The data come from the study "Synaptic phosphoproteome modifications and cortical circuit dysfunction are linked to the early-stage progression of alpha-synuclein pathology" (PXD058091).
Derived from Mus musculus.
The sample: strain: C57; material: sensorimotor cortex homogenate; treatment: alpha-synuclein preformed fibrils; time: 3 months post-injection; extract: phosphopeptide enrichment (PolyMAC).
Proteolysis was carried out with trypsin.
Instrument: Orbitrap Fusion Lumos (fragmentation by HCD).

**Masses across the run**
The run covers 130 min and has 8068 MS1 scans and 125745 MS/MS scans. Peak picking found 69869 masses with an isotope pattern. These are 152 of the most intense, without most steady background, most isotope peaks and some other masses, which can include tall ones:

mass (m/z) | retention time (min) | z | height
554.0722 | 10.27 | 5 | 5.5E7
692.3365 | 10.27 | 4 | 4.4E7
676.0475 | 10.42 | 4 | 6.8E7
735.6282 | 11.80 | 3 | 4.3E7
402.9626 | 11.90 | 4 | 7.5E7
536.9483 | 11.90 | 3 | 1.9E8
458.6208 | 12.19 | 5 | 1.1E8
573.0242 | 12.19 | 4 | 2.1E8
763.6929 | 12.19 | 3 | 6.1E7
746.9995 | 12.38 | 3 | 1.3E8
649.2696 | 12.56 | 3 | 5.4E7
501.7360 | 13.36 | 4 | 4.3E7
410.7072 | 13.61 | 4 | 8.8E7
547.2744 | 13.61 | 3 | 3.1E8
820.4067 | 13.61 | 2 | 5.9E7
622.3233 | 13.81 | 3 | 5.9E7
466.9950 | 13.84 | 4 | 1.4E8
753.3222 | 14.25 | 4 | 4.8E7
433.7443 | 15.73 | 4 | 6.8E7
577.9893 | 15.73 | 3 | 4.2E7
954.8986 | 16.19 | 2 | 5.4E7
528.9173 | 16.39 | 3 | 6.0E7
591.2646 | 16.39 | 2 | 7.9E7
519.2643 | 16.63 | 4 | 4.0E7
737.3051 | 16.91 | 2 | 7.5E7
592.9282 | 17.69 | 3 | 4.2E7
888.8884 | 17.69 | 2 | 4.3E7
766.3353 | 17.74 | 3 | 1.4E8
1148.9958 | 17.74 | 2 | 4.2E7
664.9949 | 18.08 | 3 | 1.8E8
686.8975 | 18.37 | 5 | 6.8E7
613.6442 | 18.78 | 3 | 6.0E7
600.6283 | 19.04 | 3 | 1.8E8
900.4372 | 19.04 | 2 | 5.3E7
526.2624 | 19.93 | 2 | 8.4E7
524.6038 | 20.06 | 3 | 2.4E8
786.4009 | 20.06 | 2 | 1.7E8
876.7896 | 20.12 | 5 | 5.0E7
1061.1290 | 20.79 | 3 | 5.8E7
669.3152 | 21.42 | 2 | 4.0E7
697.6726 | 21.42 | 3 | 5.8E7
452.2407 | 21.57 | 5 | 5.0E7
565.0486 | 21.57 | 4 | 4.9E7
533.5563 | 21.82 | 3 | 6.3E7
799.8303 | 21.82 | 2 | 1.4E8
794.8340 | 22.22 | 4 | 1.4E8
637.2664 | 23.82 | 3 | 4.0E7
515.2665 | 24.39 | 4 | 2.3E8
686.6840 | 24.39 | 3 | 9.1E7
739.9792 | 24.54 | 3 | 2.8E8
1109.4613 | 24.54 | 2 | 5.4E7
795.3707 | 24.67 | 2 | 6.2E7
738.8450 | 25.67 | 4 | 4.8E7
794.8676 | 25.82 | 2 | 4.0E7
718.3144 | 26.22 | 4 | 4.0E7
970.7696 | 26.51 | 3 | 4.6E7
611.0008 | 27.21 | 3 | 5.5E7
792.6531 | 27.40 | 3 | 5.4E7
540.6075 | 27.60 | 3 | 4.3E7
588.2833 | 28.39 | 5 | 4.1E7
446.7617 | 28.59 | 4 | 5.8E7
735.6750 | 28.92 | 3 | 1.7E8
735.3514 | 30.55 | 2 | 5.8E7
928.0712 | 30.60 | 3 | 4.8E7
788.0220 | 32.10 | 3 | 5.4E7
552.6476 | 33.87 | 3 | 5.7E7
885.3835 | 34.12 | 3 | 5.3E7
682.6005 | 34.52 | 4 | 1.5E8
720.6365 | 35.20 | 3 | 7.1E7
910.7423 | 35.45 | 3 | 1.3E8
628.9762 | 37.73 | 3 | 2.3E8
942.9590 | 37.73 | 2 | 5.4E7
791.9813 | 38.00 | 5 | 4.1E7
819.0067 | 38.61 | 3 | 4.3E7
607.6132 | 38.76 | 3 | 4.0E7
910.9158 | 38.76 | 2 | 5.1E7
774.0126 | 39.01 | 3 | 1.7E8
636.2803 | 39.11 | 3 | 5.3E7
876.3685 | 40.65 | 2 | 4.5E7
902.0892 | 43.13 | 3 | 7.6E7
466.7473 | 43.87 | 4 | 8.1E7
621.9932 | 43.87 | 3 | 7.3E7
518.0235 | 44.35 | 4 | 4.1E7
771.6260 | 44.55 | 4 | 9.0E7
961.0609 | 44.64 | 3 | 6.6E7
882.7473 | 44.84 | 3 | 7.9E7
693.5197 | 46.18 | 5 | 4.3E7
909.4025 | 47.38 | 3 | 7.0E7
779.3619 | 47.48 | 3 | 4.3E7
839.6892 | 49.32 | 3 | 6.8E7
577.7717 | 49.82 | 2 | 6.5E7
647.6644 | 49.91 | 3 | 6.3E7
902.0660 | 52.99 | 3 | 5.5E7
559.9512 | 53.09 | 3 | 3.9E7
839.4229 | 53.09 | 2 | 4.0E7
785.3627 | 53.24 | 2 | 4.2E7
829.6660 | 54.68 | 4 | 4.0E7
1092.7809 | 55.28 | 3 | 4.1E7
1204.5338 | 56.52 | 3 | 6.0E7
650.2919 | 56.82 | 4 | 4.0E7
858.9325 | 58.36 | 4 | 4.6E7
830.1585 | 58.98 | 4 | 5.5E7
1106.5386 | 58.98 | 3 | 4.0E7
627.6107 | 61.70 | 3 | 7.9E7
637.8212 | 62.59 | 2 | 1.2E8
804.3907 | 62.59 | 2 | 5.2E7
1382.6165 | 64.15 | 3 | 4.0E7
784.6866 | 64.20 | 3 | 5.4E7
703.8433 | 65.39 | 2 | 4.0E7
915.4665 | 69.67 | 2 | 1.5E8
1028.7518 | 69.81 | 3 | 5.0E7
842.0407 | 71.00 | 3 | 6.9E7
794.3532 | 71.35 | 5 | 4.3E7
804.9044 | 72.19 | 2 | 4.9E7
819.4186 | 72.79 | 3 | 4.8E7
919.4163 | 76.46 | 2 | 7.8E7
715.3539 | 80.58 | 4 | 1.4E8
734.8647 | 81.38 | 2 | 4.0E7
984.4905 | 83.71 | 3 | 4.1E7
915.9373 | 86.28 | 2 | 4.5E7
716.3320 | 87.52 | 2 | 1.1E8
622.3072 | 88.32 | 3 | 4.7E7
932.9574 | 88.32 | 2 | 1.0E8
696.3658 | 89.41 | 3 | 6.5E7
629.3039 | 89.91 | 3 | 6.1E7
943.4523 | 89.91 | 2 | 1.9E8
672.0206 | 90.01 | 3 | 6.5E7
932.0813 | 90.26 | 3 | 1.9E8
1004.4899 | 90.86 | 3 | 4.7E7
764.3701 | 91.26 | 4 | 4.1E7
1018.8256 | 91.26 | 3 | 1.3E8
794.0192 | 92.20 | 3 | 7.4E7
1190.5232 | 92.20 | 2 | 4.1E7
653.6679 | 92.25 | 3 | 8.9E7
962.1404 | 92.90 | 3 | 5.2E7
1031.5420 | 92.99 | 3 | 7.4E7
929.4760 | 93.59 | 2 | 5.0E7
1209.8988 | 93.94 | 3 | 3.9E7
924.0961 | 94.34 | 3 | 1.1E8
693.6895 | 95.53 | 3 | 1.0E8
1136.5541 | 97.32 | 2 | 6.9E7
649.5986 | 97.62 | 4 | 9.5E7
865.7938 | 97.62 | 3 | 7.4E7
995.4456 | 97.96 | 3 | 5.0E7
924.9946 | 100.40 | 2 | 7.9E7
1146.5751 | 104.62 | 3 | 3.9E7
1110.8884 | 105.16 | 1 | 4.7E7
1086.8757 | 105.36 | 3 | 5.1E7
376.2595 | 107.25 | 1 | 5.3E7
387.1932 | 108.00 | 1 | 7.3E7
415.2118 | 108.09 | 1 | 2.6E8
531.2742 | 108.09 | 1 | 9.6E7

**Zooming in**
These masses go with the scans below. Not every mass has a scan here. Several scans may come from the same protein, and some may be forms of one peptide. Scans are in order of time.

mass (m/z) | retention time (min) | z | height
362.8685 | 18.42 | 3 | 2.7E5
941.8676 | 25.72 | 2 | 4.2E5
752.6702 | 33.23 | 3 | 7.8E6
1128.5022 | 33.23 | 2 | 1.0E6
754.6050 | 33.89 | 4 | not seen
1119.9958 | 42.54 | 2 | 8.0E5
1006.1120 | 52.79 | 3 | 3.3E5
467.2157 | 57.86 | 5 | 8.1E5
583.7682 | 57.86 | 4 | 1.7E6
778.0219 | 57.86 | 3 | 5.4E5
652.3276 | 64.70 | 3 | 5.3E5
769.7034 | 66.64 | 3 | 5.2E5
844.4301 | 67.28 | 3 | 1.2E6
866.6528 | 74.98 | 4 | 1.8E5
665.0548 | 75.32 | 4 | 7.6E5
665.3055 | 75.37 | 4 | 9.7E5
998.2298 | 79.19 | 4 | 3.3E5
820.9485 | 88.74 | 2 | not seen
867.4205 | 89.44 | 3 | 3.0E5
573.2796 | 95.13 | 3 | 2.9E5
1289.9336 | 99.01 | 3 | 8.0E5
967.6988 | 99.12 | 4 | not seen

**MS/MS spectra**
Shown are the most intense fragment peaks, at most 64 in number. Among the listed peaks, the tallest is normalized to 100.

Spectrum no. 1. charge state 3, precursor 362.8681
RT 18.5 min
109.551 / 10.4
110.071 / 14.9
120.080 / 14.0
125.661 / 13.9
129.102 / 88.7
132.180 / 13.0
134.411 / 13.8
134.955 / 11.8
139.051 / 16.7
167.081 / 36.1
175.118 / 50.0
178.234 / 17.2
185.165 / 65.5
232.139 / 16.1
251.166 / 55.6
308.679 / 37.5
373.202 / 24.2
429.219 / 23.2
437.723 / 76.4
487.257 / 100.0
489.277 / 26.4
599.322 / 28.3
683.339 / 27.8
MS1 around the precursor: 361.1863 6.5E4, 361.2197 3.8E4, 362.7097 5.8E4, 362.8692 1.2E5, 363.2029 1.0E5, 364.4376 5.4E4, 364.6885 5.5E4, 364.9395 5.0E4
Assigned peaks:
487.26 → y8++
437.72 → y7++
185.17 → a2
251.17 → y4++
175.12 → y1
308.68 → y5++
599.32 → y5-NH3
373.20 → y6++
232.14 → y2
ID: LVEEDRIGR (secure, 99%)

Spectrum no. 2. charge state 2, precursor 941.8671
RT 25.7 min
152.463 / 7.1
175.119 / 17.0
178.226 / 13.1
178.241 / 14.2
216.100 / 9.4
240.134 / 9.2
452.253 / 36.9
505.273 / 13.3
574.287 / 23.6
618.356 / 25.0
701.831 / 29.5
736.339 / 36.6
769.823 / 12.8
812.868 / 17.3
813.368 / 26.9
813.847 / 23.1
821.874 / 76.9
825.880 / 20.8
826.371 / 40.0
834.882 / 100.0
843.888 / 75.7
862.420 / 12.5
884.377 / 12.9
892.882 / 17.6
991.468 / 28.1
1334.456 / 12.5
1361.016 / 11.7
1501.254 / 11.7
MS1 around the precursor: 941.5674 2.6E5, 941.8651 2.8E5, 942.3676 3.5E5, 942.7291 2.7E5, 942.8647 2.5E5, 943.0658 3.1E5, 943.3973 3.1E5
Assigned peaks:
452.25 → y8++
701.83 → y13-H3PO4++
618.36 → y6
574.29 → y10++
892.88 → precursor-H3PO4++
175.12 → y1
505.27 → y5
216.10 → b2
ID: NTS[Phospho]AS[Phospho]DEDERLSVGSR (probable, 85%)

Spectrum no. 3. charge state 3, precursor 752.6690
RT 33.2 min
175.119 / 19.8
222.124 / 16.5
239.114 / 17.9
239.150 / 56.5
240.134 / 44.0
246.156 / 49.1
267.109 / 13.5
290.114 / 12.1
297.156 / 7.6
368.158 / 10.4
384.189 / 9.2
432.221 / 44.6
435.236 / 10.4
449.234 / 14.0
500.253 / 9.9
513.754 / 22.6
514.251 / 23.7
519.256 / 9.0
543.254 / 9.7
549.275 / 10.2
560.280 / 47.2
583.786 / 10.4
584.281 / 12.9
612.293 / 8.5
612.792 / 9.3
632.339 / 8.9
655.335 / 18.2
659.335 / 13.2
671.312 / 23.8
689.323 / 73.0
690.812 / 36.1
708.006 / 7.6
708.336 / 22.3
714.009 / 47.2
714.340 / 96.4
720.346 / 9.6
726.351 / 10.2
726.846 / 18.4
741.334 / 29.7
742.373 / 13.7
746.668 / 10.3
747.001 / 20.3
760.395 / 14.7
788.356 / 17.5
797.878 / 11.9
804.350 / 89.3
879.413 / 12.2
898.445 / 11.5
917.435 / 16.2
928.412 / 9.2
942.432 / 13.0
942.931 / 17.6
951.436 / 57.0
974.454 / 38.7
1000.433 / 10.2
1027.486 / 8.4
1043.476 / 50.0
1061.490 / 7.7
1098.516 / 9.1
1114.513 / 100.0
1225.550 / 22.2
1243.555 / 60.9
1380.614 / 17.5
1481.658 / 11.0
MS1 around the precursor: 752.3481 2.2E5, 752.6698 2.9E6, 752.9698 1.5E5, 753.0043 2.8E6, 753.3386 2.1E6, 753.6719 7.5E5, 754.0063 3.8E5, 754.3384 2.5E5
Assigned peaks:
1114.51 → y11-H3PO4
804.35 → y7
689.32 → y6
1243.56 → y12-H3PO4
951.44 → y18-H3PO4++
239.15 → b2-H2O
1043.48 → y10-H3PO4
246.16 → y2
560.28 → y5
432.22 → y4
240.13 → b2-NH3
974.45 → y9
690.81 → y13-H3PO4++
741.33 → y14-H3PO4++
671.31 → y6-H2O
514.25 → b9-NH3++
513.75 → b9-H2O++
747.00 → precursor-NH3+++
175.12 → y1
239.11 → internal-TH
1380.61 → y13-H3PO4
917.44 → y8
760.40 → b7-H2O
449.23 → b8-H2O++
267.11 → internal-HE
879.41 → y16-H3PO4++
797.88 → y15-H3PO4++
898.45 → b8-NH3
1481.66 → y14-H3PO4
368.16 → internal-THE
746.67 → precursor-H2O+++
549.28 → b10-H2O++
1000.43 → y18++
543.25 → y5-NH3
384.19 → b4-NH3
1098.52 → b10-NH3
1027.49 → b9-NH3
297.16 → b3-NH3
ID: QKGSYLTHEAS[Phospho]GLDEQGEAR (secure, 98%)

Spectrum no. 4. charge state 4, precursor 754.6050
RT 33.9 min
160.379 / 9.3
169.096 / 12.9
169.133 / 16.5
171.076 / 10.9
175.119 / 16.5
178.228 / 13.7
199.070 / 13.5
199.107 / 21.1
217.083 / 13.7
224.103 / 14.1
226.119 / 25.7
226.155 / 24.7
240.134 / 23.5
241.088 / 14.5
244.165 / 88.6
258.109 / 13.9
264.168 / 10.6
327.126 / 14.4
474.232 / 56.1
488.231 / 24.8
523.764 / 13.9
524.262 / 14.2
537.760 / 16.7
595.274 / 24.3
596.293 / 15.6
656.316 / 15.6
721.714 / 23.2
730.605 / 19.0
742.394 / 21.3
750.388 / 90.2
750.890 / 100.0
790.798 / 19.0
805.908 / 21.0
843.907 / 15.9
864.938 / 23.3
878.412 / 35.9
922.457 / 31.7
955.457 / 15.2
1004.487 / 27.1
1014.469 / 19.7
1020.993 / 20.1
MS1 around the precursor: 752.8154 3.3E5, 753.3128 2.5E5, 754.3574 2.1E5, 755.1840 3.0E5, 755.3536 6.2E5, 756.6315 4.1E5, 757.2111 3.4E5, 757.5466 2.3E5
Assigned peaks:
750.89 → y14++ iso1
750.39 → y14++
244.17 → y2
922.46 → y17++
1004.49 → y9
226.16 → y2-H2O
240.13 → internal-PAA
864.94 → y16++
199.11 → b2
805.91 → y15-NH3++
ID: TPGPPSSQGS[Phospho]PVDTQPAAQKDSSQTLEPK (uncertain, 55%); or TPGPPSS[Phospho]QGSPVDTQPAAQKDSSQTLEPK (outside chance, 15%); or TPGPPS[Phospho]SQGSPVDTQPAAQKDSSQTLEPK (outside chance, 15%)
The peaks do not settle the modification site.

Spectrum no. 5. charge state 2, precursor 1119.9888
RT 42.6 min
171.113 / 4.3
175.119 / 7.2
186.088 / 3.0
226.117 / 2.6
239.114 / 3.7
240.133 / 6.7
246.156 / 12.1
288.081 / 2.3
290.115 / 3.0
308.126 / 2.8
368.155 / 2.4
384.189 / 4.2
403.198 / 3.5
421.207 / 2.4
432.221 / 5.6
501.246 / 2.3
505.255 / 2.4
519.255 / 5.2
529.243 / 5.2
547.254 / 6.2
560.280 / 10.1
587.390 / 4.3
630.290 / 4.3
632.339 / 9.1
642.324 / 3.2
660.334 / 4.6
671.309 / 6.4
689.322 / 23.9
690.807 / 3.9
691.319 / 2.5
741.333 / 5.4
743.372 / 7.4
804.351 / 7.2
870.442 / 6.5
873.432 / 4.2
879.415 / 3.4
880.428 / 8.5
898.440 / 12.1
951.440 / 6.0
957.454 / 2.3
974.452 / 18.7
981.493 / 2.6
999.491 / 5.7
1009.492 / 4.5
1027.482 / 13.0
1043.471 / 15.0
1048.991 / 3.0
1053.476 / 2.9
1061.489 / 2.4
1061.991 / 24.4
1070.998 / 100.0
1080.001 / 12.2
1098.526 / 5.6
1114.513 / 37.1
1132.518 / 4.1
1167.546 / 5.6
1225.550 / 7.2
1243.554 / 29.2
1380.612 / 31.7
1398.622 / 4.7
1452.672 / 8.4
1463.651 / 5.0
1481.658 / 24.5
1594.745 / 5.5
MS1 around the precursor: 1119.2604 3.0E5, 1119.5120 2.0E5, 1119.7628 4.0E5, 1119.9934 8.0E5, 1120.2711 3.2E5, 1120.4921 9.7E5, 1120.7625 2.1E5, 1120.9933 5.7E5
Relative to scan 3, the neutral mass is about 17.02 Da lighter. The peaks in common include scan 3's y1, y2, y4, y5, y6, y7 and y9.
Assigned peaks:
1071.00 → precursor-H3PO4++
1114.51 → y11-H3PO4
1380.61 → y13-H3PO4
1243.55 → y12-H3PO4
1481.66 → y14-H3PO4
689.32 → y6
974.45 → y9
1043.47 → y10-H3PO4
1027.48 → b9
246.16 → y2
898.44 → b8
560.28 → y5
632.34 → a6
880.43 → b8-H2O
1452.67 → b14-H3PO4
743.37 → b7-H2O
175.12 → y1
804.35 → y7
240.13 → b2
870.44 → a8
671.31 → y6-H2O
547.25 → b5
951.44 → y18-H3PO4++
999.49 → a9
1098.53 → b10
1167.55 → b11-H3PO4
432.22 → y4
1594.75 → y15-H3PO4
741.33 → y14-H3PO4++
519.26 → a5
529.24 → b5-H2O
660.33 → b6
171.11 → internal-GL
384.19 → b4
690.81 → y13-H3PO4++
239.11 → internal-TH
879.42 → y16-H3PO4++
642.32 → b6-H2O
186.09 → internal-QG
290.12 → internal-GSY-H2O
308.13 → internal-GSY
421.21 → internal-GSYL
368.16 → internal-THE
ID: [Gln->pyro-Glu]-QKGSYLTHEAS[Phospho]GLDEQGEAR (secure, 99%)

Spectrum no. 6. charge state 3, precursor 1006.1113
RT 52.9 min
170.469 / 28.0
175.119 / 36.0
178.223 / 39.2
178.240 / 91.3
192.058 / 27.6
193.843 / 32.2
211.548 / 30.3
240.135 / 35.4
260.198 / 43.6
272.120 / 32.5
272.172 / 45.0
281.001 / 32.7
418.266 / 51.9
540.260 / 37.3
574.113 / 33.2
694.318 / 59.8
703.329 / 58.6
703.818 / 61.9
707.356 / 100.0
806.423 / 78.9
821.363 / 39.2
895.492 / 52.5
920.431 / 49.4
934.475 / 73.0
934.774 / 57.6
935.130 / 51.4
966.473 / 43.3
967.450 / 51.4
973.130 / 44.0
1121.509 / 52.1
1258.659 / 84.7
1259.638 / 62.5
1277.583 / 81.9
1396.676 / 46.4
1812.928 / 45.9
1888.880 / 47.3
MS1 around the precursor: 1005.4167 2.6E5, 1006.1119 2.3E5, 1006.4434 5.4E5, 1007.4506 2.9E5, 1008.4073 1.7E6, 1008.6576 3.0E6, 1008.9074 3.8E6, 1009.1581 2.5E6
Assigned peaks:
707.36 → y7
1258.66 → y12
1277.58 → b11-H3PO4
806.42 → y8
934.48 → y9
703.33 → b12-H3PO4++
418.27 → y4
973.13 → precursor-H3PO4+++
260.20 → y2
966.47 → y17++
ID: GQDS[Phospho]PSREFYKQSS[Phospho]PNLQVSSDGTLK selected as M+1 (favoured, 65%); or GQDSPS[Phospho]REFYKQSS[Phospho]PNLQVSSDGTLK selected as M+1 (outside chance, 10%); or GQDS[Phospho]PSREFYKQS[Phospho]SPNLQVSSDGTLK selected as M+1 (outside chance, 10%)
The peaks do not settle the modification site.

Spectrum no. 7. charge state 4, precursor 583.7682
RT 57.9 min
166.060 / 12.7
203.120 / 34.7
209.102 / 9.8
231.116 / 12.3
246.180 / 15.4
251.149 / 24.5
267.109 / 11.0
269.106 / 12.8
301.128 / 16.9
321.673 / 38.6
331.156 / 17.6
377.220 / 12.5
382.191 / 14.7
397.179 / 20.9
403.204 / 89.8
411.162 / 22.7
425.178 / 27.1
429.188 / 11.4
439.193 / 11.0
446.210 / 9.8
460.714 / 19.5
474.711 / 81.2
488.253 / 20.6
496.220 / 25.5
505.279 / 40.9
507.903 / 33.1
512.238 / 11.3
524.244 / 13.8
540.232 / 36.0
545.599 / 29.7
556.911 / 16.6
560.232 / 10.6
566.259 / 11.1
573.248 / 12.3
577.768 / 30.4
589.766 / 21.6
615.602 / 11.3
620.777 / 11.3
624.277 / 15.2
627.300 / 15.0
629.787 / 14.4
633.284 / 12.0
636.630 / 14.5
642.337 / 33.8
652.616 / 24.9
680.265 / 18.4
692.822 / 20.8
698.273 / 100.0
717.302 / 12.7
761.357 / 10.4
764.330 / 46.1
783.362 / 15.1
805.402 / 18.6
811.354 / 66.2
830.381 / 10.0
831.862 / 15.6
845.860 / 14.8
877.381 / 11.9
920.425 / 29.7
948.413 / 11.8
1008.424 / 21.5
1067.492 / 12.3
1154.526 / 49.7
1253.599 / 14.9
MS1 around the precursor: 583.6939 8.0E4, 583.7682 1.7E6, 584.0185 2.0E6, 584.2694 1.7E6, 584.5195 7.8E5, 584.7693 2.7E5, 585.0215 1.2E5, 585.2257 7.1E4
Assigned peaks:
698.27 → b7
403.20 → y6++
474.71 → b9++
811.35 → b8
1154.53 → y9
764.33 → b14++
505.28 → y4
321.67 → y5++
540.23 → b10++
203.12 → internal-MV-CO
642.34 → y5
507.90 → y12+++
577.77 → y9++
545.60 → y13+++
920.43 → y7
425.18 → b4
496.22 → b5
652.62 → b17+++
251.15 → internal-IH
411.16 → internal-HASD
589.77 → b11++
397.18 → b8-H2O++
692.82 → y11++
488.25 → y4-NH3
460.71 → y7++
805.40 → y6
680.27 → b7-H2O
301.13 → internal-YH
246.18 → y2
624.28 → b12-H2O++
783.36 → a8
627.30 → y10++
1253.60 → y10
845.86 → b15++
382.19 → internal-IHM
636.63 → y16+++
269.11 → internal-HM
377.22 → y3
231.12 → internal-MV
1067.49 → y8
633.28 → b12++
948.41 → b9
429.19 → internal-YHQ
267.11 → internal-EH
560.23 → internal-YHQM
761.36 → y12++
209.10 → internal-HA
ID: ASEHASDIHMVSFDYHQMVK (secure, 99%)

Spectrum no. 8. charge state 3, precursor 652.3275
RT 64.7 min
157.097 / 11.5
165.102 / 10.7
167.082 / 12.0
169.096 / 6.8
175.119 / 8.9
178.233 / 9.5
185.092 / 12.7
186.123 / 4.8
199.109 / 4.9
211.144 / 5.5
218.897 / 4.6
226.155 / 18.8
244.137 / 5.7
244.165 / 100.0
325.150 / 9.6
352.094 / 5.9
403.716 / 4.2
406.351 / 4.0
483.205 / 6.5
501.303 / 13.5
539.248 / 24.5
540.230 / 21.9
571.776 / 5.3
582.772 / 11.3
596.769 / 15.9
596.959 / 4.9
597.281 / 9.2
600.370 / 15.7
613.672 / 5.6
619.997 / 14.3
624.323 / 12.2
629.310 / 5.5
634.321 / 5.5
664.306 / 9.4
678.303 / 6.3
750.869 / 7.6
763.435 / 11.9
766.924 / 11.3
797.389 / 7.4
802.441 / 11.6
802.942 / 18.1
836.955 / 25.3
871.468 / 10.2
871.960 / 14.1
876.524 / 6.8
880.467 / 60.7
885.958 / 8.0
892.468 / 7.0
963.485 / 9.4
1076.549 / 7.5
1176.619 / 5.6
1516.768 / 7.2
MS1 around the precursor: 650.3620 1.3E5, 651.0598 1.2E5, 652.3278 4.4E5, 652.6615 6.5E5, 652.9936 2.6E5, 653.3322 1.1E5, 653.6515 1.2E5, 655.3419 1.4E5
Assigned peaks:
244.17 → y2
880.47 → y17-H3PO4++
836.96 → y16-H3PO4++
540.23 → b10++
226.16 → y2-H2O
802.94 → y15++ iso1
596.77 → b11++
600.37 → y6
501.30 → y5
185.09 → b2
167.08 → b2-H2O
763.44 → y7
802.44 → y15++
157.10 → a2
766.92 → y14++
325.15 → b4-H3PO4
750.87 → b15-H3PO4++
876.52 → y8
483.21 → b9++
678.30 → b12++
352.09 → b3
1176.62 → y11
211.14 → internal-LP
629.31 → b12-H3PO4++
ID: PSS[Phospho]ASIRDANLYVSGLPK (secure, 98%)

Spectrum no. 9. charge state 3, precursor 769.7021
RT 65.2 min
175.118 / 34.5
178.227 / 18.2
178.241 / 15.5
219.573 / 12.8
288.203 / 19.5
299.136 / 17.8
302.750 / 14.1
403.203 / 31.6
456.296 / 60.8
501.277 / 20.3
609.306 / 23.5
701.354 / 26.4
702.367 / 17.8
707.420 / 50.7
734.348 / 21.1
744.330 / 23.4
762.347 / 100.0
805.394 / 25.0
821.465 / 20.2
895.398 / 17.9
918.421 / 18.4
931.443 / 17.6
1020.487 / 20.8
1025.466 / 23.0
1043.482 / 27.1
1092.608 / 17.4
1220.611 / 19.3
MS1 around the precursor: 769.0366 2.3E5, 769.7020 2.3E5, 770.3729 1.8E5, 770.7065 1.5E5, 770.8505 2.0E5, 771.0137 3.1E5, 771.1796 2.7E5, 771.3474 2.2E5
Assigned peaks:
762.35 → b7
456.30 → y4
707.42 → y7-H3PO4
175.12 → y1
403.20 → y7++
1043.48 → b10
805.39 → y7
744.33 → b7-H2O
1025.47 → b10-H2O
734.35 → a7
1020.49 → y9
821.47 → y8-H3PO4
ID: KSDC[Carbamidomethyl]TGLPPSMLTNPAT[Phospho]PLAR (probable, 90%)

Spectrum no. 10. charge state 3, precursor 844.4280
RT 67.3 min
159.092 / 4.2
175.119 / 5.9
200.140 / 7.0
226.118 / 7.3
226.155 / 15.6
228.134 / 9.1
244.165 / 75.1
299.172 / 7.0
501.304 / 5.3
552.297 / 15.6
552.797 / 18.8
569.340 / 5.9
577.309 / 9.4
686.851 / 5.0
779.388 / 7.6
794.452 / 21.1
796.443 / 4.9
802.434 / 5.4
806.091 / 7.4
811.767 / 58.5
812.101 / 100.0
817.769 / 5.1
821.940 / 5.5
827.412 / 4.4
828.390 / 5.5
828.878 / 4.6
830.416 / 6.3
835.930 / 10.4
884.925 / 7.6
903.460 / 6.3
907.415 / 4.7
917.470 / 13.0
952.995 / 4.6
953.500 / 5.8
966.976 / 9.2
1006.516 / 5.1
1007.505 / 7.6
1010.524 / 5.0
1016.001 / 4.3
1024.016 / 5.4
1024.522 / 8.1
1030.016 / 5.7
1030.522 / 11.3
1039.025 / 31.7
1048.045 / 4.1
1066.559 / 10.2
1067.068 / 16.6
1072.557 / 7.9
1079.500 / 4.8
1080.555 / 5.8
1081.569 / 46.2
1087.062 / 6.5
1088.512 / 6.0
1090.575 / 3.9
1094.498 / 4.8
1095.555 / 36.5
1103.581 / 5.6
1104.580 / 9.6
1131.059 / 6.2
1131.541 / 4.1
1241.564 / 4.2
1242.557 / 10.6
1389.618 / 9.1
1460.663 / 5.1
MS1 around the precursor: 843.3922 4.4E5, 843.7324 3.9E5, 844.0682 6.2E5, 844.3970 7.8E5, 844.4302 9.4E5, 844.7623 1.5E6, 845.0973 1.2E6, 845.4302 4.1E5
Assigned peaks:
812.10 → precursor-H3PO4+++ iso1
244.17 → y2
811.77 → precursor-H3PO4+++
1095.56 → b21-H3PO4++
1039.03 → b20-H3PO4++
226.16 → y2-H2O
917.47 → b17-H3PO4++
835.93 → b16-H3PO4++
577.31 → b5
884.93 → b16++
779.39 → b15-H3PO4++
299.17 → internal-ANL
830.42 → b8-H3PO4
828.39 → b15++
802.43 → y15++
501.30 → y5
1010.52 → b19-H3PO4++
686.85 → b13-H3PO4++
1079.50 → b20-NH3++
1016.00 → b18++
ID: VSYARPSS[Phospho]ASIRDANLYVSGLPK (uncertain, 40%); or VSYARPS[Phospho]SASIRDANLYVSGLPK (outside chance, 35%); or VSYARPSSAS[Phospho]IRDANLYVSGLPK (outside chance, 10%)
The peaks do not settle the modification site.

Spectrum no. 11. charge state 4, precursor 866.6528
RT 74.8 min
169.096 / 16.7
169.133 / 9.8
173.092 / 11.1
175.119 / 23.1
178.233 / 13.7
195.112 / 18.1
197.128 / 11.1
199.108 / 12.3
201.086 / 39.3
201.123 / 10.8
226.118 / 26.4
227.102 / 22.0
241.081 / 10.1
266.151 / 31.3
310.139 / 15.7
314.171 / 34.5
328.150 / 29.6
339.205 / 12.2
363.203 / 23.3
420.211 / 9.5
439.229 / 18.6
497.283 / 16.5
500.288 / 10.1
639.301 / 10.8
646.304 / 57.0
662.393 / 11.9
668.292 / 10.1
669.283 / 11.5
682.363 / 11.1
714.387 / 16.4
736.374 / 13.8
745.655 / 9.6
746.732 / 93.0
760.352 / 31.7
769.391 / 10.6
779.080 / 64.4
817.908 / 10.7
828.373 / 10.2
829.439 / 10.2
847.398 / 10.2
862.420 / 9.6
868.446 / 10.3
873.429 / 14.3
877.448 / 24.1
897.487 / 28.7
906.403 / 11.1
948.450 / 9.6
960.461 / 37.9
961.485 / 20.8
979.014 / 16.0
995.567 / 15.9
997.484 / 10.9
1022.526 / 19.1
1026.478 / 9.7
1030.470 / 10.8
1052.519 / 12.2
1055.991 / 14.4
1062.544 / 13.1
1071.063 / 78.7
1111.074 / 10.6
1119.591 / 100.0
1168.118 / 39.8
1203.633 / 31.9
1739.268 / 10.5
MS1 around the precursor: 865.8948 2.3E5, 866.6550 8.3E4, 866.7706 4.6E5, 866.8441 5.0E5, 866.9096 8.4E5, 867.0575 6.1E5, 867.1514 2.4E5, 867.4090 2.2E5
Assigned peaks:
646.30 → y6
201.09 → b2
960.46 → y9
314.17 → b3
760.35 → y7
873.43 → y8
173.09 → a2
420.21 → y4
ID: AELAPETTET[Phospho]PVETPETVQATDLSLNPEEGSK (outside chance, 25%); or AELAPETTETPVET[Phospho]PETVQATDLSLNPEEGSK (outside chance, 10%); or AELAPETTETPVETPETVQAT[Phospho]DLSLNPEEGSK (outside chance, 5%); or AELAPET[Phospho]TETPVETPETVQATDLSLNPEEGSK (outside chance, 5%)
The peaks do not settle the modification site.

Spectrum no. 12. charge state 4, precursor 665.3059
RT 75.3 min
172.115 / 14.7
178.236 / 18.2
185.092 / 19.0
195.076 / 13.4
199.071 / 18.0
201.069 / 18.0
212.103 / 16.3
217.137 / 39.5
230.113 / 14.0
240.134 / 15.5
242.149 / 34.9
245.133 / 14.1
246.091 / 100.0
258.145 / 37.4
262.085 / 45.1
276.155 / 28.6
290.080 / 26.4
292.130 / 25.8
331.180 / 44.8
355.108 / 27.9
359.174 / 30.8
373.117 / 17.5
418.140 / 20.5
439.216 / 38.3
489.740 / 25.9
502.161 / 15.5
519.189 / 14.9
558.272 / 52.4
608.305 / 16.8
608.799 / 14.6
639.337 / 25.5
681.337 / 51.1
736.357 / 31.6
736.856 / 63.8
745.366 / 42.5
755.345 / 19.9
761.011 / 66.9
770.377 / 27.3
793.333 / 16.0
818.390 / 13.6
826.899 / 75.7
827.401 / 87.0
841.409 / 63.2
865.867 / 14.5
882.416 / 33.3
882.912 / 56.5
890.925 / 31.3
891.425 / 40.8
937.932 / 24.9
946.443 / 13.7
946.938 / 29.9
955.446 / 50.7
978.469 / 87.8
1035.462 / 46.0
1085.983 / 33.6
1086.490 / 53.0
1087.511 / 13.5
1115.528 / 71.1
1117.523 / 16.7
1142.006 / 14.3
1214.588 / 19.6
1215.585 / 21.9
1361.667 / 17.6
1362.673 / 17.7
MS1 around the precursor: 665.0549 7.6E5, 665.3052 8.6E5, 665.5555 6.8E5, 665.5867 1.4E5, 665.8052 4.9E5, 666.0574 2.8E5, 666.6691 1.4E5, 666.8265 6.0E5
Assigned peaks:
246.09 → b3
978.47 → y8
827.40 → y13++ iso1
826.90 → y13++
1115.53 → y9
736.86 → y12-NH3++
841.41 → y7
882.91 → y14-NH3++ iso1
1086.49 → y17++ iso1
558.27 → y9++
681.34 → y11++
955.45 → y15++
1035.46 → y16++
262.09 → internal-TC[Carbamidomethyl]
331.18 → a4
745.37 → y12++
891.43 → y14++ iso1
217.14 → internal-MI-CO
439.22 → y3
258.15 → y2-H2O
242.15 → internal-IQ
1085.98 → y17++
882.42 → y14-NH3++
736.36 → y12-H2O++
890.93 → y14++
359.17 → b4
946.94 → y15-NH3++
276.16 → y2
770.38 → y6
290.08 → internal-C[Carbamidomethyl]E
489.74 → y8++
292.13 → internal-QY
639.34 → y5
1215.59 → y10 iso1
418.14 → internal-C[Carbamidomethyl]EQ
1214.59 → y10
1362.67 → y11 iso1
1361.67 → y11
212.10 → internal-QT-H2O
519.19 → internal-QTC[Carbamidomethyl]E
245.13 → internal-MI
230.11 → internal-QT
946.44 → y15-H2O++
818.39 → y13-NH3++
ID: GGMIQTC[Carbamidomethyl]EQYQFVHHAMSLYEK selected as M+1 (secure, 99%)

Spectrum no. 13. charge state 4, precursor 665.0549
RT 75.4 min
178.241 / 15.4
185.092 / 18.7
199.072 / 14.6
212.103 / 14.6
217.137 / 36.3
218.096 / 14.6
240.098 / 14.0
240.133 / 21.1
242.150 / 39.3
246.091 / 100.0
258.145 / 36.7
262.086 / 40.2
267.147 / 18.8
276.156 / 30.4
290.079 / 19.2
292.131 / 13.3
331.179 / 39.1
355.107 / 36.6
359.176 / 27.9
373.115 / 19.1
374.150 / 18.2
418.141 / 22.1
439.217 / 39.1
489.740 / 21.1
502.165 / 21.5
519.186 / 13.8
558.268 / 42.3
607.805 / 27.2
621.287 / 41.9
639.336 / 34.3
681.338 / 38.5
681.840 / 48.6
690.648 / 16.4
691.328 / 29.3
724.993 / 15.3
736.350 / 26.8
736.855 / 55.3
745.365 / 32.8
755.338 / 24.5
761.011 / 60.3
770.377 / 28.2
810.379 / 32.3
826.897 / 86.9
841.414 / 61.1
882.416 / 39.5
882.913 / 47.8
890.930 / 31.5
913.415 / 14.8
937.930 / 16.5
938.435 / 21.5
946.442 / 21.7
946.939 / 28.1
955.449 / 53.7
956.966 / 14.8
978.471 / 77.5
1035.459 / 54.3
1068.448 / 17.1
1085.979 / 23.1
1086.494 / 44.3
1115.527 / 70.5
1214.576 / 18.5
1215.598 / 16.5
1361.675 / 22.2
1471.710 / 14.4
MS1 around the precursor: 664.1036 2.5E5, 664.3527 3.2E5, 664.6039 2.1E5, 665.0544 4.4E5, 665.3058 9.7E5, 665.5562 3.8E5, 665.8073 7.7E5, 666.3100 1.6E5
Assigned peaks:
246.09 → b3
826.90 → y13++
978.47 → y8
1115.53 → y9
841.41 → y7
736.86 → y12-NH3++
1035.46 → y16++
955.45 → y15++
681.84 → y11++ iso1
882.91 → y14-NH3++ iso1
558.27 → y9++
262.09 → internal-TC[Carbamidomethyl]
882.42 → y14-NH3++
242.15 → internal-IQ
439.22 → y3
331.18 → a4
681.34 → y11++
258.15 → y2-H2O
639.34 → y5
745.37 → y12++
890.93 → y14++
276.16 → y2
770.38 → y6
946.94 → y15-NH3++
359.18 → b4
607.81 → y10++
1085.98 → y17++
1361.68 → y11
418.14 → internal-C[Carbamidomethyl]EQ
946.44 → y15-H2O++
489.74 → y8++
290.08 → internal-C[Carbamidomethyl]E
690.65 → y16+++
218.10 → a3
1471.71 → y12-H2O
519.19 → internal-QTC[Carbamidomethyl]E
292.13 → internal-QY
ID: GGMIQTC[Carbamidomethyl]EQYQFVHHAMSLYEK (secure, 99%)

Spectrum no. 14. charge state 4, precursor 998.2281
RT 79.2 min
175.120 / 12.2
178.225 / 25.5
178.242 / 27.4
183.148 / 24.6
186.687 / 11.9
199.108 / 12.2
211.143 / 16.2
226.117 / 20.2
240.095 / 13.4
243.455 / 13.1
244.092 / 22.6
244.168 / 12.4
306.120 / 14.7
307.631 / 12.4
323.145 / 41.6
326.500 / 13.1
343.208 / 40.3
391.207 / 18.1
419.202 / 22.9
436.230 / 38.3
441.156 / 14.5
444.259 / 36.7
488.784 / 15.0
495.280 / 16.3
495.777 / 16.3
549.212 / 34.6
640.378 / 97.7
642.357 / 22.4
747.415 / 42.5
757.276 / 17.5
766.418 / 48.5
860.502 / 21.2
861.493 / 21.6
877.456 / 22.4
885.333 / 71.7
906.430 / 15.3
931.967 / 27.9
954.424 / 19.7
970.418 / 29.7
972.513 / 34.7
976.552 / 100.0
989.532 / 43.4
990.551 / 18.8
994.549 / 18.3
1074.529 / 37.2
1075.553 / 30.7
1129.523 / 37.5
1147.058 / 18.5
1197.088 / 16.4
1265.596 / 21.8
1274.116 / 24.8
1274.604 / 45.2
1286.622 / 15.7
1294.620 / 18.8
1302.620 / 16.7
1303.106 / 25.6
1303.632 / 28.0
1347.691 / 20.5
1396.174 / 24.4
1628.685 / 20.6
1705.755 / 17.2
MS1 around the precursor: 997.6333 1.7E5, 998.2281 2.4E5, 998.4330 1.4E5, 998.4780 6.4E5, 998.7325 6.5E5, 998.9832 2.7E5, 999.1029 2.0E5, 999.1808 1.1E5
Assigned peaks:
976.55 → y10-H3PO4
640.38 → y6
766.42 → y8-H3PO4
989.53 → b9
747.42 → b7
323.15 → b3
343.21 → y3
436.23 → b4
1074.53 → y10
444.26 → y4
972.51 → b9-NH3
1274.12 → y25-H3PO4++
183.15 → internal-LP-CO
419.20 → b4-NH3
244.09 → internal-DQ
860.50 → b8
1347.69 → y13-H3PO4
1302.62 → y26-H3PO4++
1197.09 → y23-H3PO4++
495.78 → b9++ iso1
495.28 → b9++
211.14 → internal-LP
488.78 → y10-H3PO4++
306.12 → b3-NH3
175.12 → y1
199.11 → internal-PT
ID: QGHLPTILELGEGPGTGEEAREGTDQQDPIGS[Phospho]PVTPAR (probable, 90%)

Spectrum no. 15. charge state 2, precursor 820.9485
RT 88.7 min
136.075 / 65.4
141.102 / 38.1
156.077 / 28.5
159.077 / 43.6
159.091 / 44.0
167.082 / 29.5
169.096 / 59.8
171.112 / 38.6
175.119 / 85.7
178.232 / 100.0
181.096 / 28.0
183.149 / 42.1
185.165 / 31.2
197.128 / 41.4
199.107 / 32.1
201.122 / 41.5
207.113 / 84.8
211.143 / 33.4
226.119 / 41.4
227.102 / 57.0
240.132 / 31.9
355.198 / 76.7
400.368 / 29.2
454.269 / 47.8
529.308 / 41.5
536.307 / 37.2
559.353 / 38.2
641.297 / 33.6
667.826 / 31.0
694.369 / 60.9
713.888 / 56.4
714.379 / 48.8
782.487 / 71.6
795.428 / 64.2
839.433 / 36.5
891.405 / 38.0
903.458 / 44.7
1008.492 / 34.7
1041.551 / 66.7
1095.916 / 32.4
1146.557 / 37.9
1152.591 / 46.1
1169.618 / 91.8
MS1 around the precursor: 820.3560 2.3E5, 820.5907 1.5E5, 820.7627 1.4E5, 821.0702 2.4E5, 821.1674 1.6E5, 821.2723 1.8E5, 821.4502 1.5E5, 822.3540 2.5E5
Assigned peaks:
1169.62 → y10
355.20 → b4-H2O
1041.55 → y9
795.43 → y7
694.37 → y6
454.27 → b5-H2O
1152.59 → y10-NH3
159.08 → b2
536.31 → y4
ID: SALTVQFVTGTFIEK (probable, 90%)

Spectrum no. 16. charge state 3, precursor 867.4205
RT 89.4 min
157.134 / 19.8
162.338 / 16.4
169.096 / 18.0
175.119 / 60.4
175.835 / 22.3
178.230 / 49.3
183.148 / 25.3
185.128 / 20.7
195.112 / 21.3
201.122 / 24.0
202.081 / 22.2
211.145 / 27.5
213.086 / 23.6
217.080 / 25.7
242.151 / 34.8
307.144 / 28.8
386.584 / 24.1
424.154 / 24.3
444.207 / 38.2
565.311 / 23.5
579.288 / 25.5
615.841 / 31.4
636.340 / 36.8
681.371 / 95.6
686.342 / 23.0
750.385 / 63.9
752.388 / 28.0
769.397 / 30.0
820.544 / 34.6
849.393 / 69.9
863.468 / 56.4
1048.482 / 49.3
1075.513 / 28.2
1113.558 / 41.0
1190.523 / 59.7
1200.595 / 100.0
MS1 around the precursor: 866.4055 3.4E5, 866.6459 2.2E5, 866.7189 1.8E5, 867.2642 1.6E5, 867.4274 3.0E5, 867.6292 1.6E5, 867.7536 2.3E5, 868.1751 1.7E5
Assigned peaks:
1200.60 → y10
849.39 → b7
750.39 → y6
175.12 → y1
1190.52 → b10
863.47 → y7
1113.56 → y9
636.34 → y5
1075.51 → b19++
211.15 → internal-PL
183.15 → internal-PL-CO
201.12 → internal-LS
213.09 → internal-PD
565.31 → y4
ID: VRLTS[Phospho]PDPEDPLSSYINANYIR (favoured, 80%); or VRLT[Phospho]SPDPEDPLSSYINANYIR (outside chance, 10%)
The peaks do not settle the modification site.

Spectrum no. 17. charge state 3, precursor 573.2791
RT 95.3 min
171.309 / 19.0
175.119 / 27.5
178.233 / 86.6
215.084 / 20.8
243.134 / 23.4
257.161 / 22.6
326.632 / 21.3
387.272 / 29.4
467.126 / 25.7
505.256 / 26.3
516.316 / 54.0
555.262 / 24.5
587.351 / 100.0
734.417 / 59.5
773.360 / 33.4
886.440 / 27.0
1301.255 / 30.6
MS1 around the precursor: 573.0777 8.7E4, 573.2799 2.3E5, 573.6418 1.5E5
Assigned peaks:
587.35 → y5
734.42 → y6
516.32 → y4
387.27 → y3
175.12 → y1
886.44 → b8-H3PO4
243.13 → internal-EL
257.16 → y2-NH3
ID: S[Phospho]KTMVDELFAEIVR (favoured, 65%); or SKT[Phospho]MVDELFAEIVR (outside chance, 25%)
The peaks do not settle the modification site.

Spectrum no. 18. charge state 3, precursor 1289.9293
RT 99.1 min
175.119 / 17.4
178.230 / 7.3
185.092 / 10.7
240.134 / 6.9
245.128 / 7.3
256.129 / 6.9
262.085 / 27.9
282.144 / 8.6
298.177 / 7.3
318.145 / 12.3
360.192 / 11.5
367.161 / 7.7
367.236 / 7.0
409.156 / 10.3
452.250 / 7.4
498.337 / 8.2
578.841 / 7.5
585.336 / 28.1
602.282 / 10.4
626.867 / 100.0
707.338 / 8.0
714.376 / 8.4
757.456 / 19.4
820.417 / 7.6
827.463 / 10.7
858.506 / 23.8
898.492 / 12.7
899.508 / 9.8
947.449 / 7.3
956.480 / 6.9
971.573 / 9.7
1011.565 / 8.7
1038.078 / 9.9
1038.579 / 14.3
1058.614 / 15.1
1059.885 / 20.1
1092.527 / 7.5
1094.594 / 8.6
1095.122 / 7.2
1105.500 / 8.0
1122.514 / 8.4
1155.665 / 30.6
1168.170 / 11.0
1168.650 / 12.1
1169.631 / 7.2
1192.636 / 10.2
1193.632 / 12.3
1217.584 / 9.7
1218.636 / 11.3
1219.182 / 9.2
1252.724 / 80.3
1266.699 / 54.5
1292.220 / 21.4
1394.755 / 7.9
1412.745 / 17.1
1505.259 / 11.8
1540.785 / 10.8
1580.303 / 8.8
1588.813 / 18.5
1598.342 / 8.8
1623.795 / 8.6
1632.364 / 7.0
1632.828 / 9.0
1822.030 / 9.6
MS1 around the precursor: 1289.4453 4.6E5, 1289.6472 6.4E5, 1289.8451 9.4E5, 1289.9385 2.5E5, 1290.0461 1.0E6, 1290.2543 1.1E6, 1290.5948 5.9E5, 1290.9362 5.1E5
Assigned peaks:
1266.70 → y12
585.34 → y5
262.09 → b2
1292.22 → y23++
175.12 → y1
1412.75 → y26-H3PO4++
1038.58 → y19++ iso1
898.49 → y8
1168.17 → y21++
827.46 → y7
409.16 → b3
1038.08 → y19++
1822.03 → y17
1011.57 → y9
714.38 → y6
1394.76 → y13
298.18 → internal-PLS
1169.63 → y11
256.13 → internal-PAS
ID: TC[Carbamidomethyl]FS[Phospho]PASDGS[Phospho]DFTFLRPLSVQQPSALALEPEALR (favoured, 65%); or TC[Carbamidomethyl]FSPAS[Phospho]DGS[Phospho]DFTFLRPLSVQQPSALALEPEALR (outside chance, 10%); or TC[Carbamidomethyl]FS[Phospho]PAS[Phospho]DGSDFTFLRPLSVQQPSALALEPEALR (outside chance, 10%)
The peaks do not settle the modification site.

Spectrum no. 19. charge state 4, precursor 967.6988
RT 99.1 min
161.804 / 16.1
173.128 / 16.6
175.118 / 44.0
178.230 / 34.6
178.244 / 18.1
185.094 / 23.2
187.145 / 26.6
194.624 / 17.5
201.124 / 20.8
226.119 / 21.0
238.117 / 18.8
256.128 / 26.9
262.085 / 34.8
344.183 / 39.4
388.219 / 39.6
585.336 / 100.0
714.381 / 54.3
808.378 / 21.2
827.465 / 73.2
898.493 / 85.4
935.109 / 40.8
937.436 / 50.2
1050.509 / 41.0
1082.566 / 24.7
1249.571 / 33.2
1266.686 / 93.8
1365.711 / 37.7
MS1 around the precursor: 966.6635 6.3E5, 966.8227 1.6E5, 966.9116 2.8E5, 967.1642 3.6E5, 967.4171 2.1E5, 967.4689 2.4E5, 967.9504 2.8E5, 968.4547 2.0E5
Assigned peaks:
585.34 → y5
1266.69 → y12
898.49 → y8
827.47 → y7
714.38 → y6
175.12 → y1
262.09 → b2
256.13 → internal-PAS
226.12 → internal-QP
238.12 → internal-PAS-H2O
ID: TC[Carbamidomethyl]FS[Phospho]PASDGSDFTFLRPLS[Phospho]VQQPSALALEPEALR (outside chance, 10%); or TC[Carbamidomethyl]FS[Phospho]PASDGS[Phospho]DFTFLRPLSVQQPSALALEPEALR (outside chance, 10%); or TC[Carbamidomethyl]FS[Phospho]PAS[Phospho]DGSDFTFLRPLSVQQPSALALEPEALR (outside chance, 10%); or TC[Carbamidomethyl]FS[Phospho]PASDGSDFT[Phospho]FLRPLSVQQPSALALEPEALR (outside chance, 5%)
The peaks do not settle the modification site.

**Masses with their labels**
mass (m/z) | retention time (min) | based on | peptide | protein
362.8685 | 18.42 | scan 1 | LVEEDRIGR | Prrt2
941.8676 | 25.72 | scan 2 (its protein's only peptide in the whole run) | NTS[Phospho]AS[Phospho]DEDERLSVGSR | Lrrfip1 (or a close relative) (rests on one peptide)
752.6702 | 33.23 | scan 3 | QKGSYLTHEAS[Phospho]GLDEQGEAR | Cadm4
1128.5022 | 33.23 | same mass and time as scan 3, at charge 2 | QKGSYLTHEAS[Phospho]GLDEQGEAR | Cadm4
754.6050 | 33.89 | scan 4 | TPGPPSSQGS[Phospho]PVDTQPAAQKDSSQTLEPK (site uncertain) | Synj1
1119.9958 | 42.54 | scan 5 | [Gln->pyro-Glu]-QKGSYLTHEAS[Phospho]GLDEQGEAR | Cadm4
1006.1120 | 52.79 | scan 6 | GQDS[Phospho]PSREFYKQSS[Phospho]PNLQVSSDGTLK selected as M+1 (site uncertain) | Pcdhgc5
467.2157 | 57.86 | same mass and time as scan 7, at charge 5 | ASEHASDIHMVSFDYHQMVK | Synj1
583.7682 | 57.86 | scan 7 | ASEHASDIHMVSFDYHQMVK | Synj1
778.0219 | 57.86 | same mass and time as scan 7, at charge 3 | ASEHASDIHMVSFDYHQMVK | Synj1
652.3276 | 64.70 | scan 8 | PSS[Phospho]ASIRDANLYVSGLPK | Elavl4 (or a close relative)
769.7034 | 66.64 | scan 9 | KSDC[Carbamidomethyl]TGLPPSMLTNPAT[Phospho]PLAR | Pgbd5
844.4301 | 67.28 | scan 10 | VSYARPSS[Phospho]ASIRDANLYVSGLPK (site uncertain) | Elavl4 (or a close relative)
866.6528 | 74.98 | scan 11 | AELAPETTET[Phospho]PVETPETVQATDLSLNPEEGSK (only a guess) | Prrt2, if the peptide is right
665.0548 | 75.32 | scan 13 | GGMIQTC[Carbamidomethyl]EQYQFVHHAMSLYEK | Ptpn5
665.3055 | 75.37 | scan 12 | GGMIQTC[Carbamidomethyl]EQYQFVHHAMSLYEK selected as M+1 | Ptpn5
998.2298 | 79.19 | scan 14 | QGHLPTILELGEGPGTGEEAREGTDQQDPIGS[Phospho]PVTPAR | Lrrc75a
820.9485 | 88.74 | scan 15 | SALTVQFVTGTFIEK | Rap2a (or a close relative)
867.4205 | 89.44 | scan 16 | VRLTS[Phospho]PDPEDPLSSYINANYIR (site uncertain) | Ptpn5
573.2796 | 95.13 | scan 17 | S[Phospho]KTMVDELFAEIVR (site uncertain) | Rap2a
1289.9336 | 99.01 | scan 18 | TC[Carbamidomethyl]FS[Phospho]PASDGS[Phospho]DFTFLRPLSVQQPSALALEPEALR (site uncertain) | Pcdhgc5
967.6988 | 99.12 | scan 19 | TC[Carbamidomethyl]FS[Phospho]PASDGSDFTFLRPLS[Phospho]VQQPSALALEPEALR (only a guess) | Pcdhgc5, if the peptide is right

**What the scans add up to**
- Scans 4 and 7: 2 peptides of Synaptojanin-1 (Synj1, Q8CHC4). These scans cover residues 321-340 and 1075-1103 of its 1574 residues.
- Scans 6 and 18: 2 peptides of Protocadherin gamma-C5 (Pcdhgc5, Q91XW9). These scans cover residues 733-758 and 776-809 of its 944 residues. Scan 19 may belong here too.
- Scans 8 and 10: 2 peptides of ELAV-like protein 4 (Elavl4, Q61701). These scans cover residues 124-146 of its 385 residues. Each could also come from a close relative.
- Scans 12, 13 and 16: 2 peptides of Tyrosine-protein phosphatase non-receptor type 5 (Ptpn5, P54830). These scans cover residues 315-336 and 512-533 of its 541 residues.
- Scans 15 and 17: 2 peptides of Ras-related protein Rap-2a (Rap2a, Q80ZJ1). These scans cover residues 17-31 and 149-162 of its 183 residues. 1 of the peptides could also come from a close relative.